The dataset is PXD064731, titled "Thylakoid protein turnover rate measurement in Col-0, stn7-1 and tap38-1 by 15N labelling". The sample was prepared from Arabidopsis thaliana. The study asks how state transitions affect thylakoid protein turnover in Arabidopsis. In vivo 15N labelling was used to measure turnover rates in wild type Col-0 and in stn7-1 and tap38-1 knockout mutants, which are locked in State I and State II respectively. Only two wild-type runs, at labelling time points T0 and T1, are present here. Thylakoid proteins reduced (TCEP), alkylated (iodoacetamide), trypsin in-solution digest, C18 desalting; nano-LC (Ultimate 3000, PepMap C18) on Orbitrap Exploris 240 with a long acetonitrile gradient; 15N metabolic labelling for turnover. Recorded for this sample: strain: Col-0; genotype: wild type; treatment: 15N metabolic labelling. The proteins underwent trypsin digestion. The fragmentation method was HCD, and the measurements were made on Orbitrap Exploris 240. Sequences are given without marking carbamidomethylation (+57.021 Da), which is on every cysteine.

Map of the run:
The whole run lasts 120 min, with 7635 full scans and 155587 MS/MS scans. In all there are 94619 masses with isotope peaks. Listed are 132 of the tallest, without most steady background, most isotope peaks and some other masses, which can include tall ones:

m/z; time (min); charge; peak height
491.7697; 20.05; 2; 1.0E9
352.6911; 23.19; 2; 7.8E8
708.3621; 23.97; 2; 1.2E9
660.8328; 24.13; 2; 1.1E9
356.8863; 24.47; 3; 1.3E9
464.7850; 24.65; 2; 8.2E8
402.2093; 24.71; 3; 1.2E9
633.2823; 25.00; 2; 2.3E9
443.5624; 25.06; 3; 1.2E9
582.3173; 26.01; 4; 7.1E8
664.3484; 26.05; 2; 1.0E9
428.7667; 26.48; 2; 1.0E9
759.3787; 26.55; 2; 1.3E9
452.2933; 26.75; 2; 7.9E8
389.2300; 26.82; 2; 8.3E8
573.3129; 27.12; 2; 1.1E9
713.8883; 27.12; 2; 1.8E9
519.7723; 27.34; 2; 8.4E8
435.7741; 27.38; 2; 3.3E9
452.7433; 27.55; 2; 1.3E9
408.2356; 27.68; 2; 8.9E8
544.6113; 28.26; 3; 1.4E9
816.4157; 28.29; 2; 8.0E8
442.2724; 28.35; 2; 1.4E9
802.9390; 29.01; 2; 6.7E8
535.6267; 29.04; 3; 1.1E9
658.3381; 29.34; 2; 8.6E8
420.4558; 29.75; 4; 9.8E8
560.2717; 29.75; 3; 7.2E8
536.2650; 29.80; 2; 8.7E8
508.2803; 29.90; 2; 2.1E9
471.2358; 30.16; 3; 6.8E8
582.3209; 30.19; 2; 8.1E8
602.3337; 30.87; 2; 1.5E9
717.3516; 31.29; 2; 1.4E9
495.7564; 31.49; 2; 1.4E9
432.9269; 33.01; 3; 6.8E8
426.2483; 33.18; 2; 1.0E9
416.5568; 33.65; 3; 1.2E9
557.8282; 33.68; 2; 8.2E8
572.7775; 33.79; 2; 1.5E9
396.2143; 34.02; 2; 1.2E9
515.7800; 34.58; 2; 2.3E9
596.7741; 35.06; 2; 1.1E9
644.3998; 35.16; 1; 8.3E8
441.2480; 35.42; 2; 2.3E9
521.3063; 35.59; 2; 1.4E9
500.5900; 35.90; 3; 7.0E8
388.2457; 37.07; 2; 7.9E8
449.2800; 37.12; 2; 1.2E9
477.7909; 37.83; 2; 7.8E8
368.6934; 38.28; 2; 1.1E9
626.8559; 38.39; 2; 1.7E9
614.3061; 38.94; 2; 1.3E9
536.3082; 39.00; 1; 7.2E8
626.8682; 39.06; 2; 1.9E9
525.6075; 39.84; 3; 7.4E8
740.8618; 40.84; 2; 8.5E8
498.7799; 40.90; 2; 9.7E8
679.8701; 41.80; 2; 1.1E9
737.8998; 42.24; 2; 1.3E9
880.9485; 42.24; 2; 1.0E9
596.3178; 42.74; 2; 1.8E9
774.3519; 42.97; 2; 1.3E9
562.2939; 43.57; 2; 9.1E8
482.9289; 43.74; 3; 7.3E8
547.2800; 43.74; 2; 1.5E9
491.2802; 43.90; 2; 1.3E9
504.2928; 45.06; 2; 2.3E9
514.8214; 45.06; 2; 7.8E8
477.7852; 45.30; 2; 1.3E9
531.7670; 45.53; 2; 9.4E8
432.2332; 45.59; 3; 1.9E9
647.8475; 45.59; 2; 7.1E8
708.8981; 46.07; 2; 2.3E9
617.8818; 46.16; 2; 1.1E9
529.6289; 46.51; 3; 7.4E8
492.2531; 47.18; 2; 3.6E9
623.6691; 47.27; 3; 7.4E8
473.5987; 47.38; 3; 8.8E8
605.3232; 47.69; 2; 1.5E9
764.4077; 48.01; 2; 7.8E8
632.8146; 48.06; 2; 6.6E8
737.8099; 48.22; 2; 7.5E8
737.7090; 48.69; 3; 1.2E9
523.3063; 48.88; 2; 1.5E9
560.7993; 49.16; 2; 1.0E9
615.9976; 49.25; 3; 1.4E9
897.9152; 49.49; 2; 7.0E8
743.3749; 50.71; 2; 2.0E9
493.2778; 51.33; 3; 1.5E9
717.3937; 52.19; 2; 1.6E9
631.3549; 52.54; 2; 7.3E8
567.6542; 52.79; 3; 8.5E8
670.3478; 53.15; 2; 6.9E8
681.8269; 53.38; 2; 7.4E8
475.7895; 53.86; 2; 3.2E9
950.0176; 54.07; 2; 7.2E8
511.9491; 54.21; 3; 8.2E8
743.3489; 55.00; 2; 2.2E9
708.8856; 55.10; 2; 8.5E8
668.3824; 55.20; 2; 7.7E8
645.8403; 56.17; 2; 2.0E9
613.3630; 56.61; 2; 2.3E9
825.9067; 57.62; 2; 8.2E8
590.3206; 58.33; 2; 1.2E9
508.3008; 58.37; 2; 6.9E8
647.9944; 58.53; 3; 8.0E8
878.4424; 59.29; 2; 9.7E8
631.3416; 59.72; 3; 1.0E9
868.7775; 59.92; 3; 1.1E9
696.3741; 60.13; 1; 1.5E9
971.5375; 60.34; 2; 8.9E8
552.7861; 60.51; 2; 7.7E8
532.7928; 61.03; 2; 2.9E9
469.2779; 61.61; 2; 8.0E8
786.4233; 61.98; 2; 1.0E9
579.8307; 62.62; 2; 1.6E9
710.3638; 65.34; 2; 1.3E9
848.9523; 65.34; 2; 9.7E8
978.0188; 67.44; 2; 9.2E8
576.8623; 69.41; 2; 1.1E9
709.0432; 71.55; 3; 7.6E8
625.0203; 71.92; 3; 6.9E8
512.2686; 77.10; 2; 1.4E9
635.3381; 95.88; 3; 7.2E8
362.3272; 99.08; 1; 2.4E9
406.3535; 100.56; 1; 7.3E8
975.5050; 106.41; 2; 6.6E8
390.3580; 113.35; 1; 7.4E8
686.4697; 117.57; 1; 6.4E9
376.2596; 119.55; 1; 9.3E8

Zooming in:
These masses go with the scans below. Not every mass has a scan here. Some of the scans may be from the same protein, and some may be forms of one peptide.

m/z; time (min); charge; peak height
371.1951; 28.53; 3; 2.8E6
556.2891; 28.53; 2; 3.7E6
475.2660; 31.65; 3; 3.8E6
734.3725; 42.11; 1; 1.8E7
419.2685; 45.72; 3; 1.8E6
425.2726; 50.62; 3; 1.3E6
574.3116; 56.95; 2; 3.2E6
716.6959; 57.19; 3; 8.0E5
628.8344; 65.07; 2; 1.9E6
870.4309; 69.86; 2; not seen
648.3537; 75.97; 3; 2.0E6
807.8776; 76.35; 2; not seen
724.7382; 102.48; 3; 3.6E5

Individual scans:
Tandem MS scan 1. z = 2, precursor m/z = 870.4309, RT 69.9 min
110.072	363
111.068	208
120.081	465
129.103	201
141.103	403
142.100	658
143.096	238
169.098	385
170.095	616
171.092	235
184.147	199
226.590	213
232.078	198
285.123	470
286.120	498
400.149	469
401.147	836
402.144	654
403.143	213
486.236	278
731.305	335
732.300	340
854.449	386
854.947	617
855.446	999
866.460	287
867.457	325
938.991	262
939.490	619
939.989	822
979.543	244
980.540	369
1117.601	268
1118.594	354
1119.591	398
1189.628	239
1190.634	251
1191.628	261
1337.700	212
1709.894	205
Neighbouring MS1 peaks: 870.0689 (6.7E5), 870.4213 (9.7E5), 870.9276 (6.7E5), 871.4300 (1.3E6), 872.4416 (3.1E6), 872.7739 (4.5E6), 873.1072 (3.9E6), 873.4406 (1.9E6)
Fragment annotation: F immonium 120.081, b2 232.078
Best hit: ACIVFFDEVDAIGGAR, probability 0.60
Source protein: 26S proteasome regulatory subunit 7 homolog A (RPT1A, Q9SSB5), if the peptide is right

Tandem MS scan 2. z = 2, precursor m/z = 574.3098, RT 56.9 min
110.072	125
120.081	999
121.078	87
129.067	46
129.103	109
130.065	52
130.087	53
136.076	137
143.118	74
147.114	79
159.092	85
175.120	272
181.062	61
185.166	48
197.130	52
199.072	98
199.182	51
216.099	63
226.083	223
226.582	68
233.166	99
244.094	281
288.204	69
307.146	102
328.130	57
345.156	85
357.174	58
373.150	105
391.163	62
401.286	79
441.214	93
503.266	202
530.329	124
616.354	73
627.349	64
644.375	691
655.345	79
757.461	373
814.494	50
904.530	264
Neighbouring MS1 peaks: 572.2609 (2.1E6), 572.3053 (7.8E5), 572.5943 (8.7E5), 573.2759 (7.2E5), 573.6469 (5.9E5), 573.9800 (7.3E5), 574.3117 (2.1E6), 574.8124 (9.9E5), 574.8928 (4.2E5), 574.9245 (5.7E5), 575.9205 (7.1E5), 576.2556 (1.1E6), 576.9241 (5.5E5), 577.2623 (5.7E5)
Fragment annotation: F immonium 120.081, y5 644.375, y6 757.461, b2 244.094, y1 175.120, y7 904.530, b2-H2O 226.083, y4 530.329, b3-H2O 373.150, y3 401.286, y2 288.204, y5-NH3 627.349, a2 216.099, b3 391.163
Best hit: ENFINELIR, probability 0.99
Source protein: Large ribosomal subunit protein uL30y (RPL7B, P60040)

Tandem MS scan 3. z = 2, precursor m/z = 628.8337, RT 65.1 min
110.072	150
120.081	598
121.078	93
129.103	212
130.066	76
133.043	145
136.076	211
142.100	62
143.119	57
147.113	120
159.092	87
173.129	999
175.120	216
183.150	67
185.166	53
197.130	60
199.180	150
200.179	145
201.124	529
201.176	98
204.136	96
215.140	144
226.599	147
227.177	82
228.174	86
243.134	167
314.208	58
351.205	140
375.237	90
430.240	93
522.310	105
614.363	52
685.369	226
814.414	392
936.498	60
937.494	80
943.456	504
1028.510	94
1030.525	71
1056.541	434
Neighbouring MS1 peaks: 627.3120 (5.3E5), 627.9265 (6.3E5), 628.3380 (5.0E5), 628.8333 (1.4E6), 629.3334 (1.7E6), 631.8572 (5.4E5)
Fragment annotation: a2 173.129, F immonium 120.081, b2 201.124, y7 943.456, y8 1056.541, y6 814.414, y5 685.369, y1 175.120, Y immonium 136.076, int LE 243.134, int LL-CO 199.180, int LE-CO 215.140, y4 522.310, y3 375.237, int LL 227.177, b3 314.208
Best hit: SLLEEYFSIR, probability 0.99
Source protein: Eukaryotic translation initiation factor isoform 4G-2 (EIF(ISO)4G2, O82233)

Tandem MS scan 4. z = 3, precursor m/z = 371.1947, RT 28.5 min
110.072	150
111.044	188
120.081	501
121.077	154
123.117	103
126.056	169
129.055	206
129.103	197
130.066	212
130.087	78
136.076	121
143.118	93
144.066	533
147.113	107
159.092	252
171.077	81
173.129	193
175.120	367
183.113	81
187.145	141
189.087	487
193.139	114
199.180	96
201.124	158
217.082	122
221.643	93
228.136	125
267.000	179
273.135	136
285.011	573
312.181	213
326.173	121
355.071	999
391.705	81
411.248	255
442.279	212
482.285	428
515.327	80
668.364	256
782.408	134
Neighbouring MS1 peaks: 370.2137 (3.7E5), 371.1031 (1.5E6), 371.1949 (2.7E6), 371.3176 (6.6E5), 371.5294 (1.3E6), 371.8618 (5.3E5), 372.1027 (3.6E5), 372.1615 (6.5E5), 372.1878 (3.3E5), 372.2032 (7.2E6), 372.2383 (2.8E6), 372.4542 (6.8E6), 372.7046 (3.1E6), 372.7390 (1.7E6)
Fragment annotation: a2 189.087, y4 482.285, y1 175.120, y5 668.364, y3 411.248, W immonium 159.092, y2 312.181, H immonium 110.072, y6 782.408, b2 217.082, y5-NH3^2 326.173, y6^2 391.705
Best hit: DTLNWAVHR, probability 0.99
Source protein: NADH dehydrogenase [ubiquinone] 1 beta subcomplex subunit 9 (CIB22, Q945M1)

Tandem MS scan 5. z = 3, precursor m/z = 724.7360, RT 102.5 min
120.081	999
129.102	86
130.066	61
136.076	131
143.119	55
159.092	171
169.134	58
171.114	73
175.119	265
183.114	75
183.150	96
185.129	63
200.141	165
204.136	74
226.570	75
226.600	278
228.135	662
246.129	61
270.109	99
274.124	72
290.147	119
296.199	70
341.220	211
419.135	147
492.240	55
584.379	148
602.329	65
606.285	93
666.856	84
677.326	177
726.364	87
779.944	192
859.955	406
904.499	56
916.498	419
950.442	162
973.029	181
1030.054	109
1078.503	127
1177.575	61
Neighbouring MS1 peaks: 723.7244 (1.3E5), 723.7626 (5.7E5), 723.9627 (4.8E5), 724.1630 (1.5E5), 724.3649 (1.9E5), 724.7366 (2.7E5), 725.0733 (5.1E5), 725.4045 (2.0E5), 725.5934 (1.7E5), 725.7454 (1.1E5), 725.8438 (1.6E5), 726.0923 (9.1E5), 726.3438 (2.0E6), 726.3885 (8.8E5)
Fragment annotation: F immonium 120.081, b2 228.135, y15^2 916.498, y14^2 859.955, y1 175.119, b3 341.220, y13^2 779.944, y16^2 973.029, a2 200.141, y2 290.147, y17^2 1030.054, y6-NH3 726.364, y11^2 666.856, int LC 274.124, y10^2 602.329, int LC-CO 246.129
Best hit: INILCLIEIIFSRPAEDR, probability 0.99
Source protein: 26S proteasome non-ATPase regulatory subunit 13 homolog B (RPN9B, Q8GYA6) (or a close relative)

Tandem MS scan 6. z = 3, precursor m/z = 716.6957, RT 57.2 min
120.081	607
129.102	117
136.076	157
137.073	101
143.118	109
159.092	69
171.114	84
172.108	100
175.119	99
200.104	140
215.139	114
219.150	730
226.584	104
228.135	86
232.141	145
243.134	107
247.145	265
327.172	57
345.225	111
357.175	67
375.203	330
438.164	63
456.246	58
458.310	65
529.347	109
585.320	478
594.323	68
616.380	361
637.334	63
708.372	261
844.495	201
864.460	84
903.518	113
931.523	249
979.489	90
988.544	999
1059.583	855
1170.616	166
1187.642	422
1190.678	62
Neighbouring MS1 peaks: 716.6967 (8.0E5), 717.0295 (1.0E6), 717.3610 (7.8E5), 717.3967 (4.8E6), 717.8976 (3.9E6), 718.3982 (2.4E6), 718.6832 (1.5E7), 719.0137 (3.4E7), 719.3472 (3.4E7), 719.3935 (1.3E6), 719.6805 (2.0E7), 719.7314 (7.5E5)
Fragment annotation: y6 708.372, Y immonium 136.076, a2 143.118, y1 175.119, y9 979.489, b2 171.114, y8 864.460, b4 357.175, y5 637.334, b5 456.246
Best hit: AVADVIGVSNDQDGVADAIYR, probability 0.90
Source protein: Endoribonuclease YBEY, chloroplastic (YBEY, Q8L5Z4)

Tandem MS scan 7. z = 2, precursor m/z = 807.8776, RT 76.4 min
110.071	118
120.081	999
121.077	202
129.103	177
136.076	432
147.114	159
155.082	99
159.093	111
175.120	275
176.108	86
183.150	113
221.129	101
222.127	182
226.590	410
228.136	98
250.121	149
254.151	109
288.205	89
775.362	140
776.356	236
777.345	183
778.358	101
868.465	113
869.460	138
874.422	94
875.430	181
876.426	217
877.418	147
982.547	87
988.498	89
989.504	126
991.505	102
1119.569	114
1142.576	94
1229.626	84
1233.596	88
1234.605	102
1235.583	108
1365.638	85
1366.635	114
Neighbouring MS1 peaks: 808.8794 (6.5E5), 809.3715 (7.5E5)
Fragment annotation: nothing assigned
Best hit: unknown

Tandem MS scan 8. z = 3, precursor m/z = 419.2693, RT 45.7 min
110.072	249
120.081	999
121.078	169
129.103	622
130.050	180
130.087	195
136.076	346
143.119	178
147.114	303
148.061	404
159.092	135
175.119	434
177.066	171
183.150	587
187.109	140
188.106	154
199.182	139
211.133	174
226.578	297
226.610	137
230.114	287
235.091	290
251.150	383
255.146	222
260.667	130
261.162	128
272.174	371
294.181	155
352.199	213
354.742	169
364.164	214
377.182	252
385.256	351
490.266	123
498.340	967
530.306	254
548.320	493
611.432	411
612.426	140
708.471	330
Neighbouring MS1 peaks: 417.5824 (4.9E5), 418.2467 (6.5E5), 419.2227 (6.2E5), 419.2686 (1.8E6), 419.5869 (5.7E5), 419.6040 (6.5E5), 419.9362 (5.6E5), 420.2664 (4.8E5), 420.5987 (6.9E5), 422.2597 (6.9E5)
Fragment annotation: y4 498.340, b5 548.320, y1 175.119, b2 251.150, y2 272.174, y3 385.256, y6 708.471, b5-H2O 530.306, H immonium 110.072, y2-NH3 255.146, b3 352.199, y6^2 354.742, int PVP 294.181
Best hit: LHTPVPLLIPR, probability 0.99
Source protein: Cytochrome P450 76C1 (CYP76C1, O64636)

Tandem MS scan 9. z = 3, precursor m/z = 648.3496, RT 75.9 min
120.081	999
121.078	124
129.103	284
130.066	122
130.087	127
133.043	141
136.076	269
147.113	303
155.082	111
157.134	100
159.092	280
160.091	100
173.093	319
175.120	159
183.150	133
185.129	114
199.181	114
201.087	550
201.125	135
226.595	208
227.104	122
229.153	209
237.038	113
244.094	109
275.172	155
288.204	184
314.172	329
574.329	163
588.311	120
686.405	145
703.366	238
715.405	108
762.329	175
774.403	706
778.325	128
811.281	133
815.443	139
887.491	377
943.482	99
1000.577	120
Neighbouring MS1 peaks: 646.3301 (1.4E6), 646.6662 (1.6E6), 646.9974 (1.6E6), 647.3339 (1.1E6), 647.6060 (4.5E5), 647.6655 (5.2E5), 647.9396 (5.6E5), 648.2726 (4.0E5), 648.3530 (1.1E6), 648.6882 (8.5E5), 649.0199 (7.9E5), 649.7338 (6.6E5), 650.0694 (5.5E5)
Fragment annotation: y7 774.403, b2 201.087, y8 887.491, b3 314.172, a2 173.093, y1 147.113, y1-H2O 129.103, y6 703.366, y5 574.329, y2 275.172, y15^2 815.443, int IS 201.125, y1-NH3 130.087, y9 1000.577, int IA 185.129, int DQ 244.094, int IA-CO 157.134, b9 943.482
Best hit: AEIISSVDQLIAEADIQK, probability 0.99
Source protein: Endoribonuclease YBEY, chloroplastic (YBEY, Q8L5Z4)

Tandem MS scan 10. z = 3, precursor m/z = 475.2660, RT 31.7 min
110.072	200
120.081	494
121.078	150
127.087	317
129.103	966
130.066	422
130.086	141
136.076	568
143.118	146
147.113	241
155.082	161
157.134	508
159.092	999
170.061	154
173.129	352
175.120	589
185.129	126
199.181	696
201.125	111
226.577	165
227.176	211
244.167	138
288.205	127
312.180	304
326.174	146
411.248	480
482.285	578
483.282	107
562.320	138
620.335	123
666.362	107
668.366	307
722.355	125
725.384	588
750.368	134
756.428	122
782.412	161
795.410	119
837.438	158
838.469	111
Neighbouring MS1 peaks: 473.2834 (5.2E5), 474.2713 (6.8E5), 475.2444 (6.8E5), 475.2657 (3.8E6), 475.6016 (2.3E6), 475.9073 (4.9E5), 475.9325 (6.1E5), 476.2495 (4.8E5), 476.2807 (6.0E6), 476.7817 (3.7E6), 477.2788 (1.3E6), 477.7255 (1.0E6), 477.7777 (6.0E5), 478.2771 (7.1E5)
Relative to scan 4, this peptide measures about 312.21 Da heavier. Recurring here: scan 4's y1, y2, y3, y4, y5 and y6.
Fragment annotation: W immonium 159.092, y1 175.120, y4 482.285, a2 157.134, y3 411.248, y5 668.366, y2 312.180, H immonium 110.072, y6 782.412, y5-NH3^2 326.174, b2 185.129, y10^2 620.335, b7 756.428
Best hit: ALKDTLNWAVHR, probability 0.99
Source protein: NADH dehydrogenase [ubiquinone] 1 beta subcomplex subunit 9 (CIB22, Q945M1)

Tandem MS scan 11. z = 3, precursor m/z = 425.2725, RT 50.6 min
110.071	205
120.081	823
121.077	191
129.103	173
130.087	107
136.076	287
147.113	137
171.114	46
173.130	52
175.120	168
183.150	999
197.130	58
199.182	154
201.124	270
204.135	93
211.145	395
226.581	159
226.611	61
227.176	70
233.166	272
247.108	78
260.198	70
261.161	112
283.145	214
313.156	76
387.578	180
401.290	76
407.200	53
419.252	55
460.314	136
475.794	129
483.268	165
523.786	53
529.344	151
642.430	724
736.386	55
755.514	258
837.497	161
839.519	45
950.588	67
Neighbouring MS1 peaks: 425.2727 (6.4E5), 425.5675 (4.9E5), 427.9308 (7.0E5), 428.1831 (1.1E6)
Fragment annotation: a2 183.150, b2 211.145, H immonium 110.071, y11^3 387.578, y1-H2O 129.103, y8 837.497, y1 147.113, y9^2 475.794, y1-NH3 130.087, y2 204.135, y9 950.588, y8^2 419.252
Best hit: LPIIGNIHLVGK, probability 0.85
Source protein: Cytochrome P450 76C1 (CYP76C1, O64636)

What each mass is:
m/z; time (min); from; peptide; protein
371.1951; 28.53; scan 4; DTLNWAVHR; CIB22
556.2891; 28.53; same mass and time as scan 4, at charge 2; DTLNWAVHR; CIB22
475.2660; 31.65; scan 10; ALKDTLNWAVHR; CIB22
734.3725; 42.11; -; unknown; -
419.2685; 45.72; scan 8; LHTPVPLLIPR; CYP76C1
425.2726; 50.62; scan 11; LPIIGNIHLVGK; CYP76C1
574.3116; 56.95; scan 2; ENFINELIR; RPL7B
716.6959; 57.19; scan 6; AVADVIGVSNDQDGVADAIYR; YBEY
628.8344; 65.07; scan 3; SLLEEYFSIR; EIF(ISO)4G2
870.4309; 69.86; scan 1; ACIVFFDEVDAIGGAR (uncertain); RPT1A, if the peptide is right
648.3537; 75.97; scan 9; AEIISSVDQLIAEADIQK; YBEY
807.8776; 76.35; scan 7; unknown; -
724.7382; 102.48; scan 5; INILCLIEIIFSRPAEDR; RPN9B (or a close relative)

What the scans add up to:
- Scans 4 and 10: 2 peptides of NADH dehydrogenase [ubiquinone] 1 beta subcomplex subunit 9 (CIB22, Q945M1). These scans cover residues 27-38 of its 117 residues.
- Scans 6 and 9: 2 peptides of Endoribonuclease YBEY, chloroplastic (YBEY, Q8L5Z4). These scans cover residues 450-467 and 561-581 of its 584 residues.
- Scans 8 and 11: 2 peptides of Cytochrome P450 76C1 (CYP76C1, O64636). These scans cover residues 45-56 and 372-382 of its 512 residues.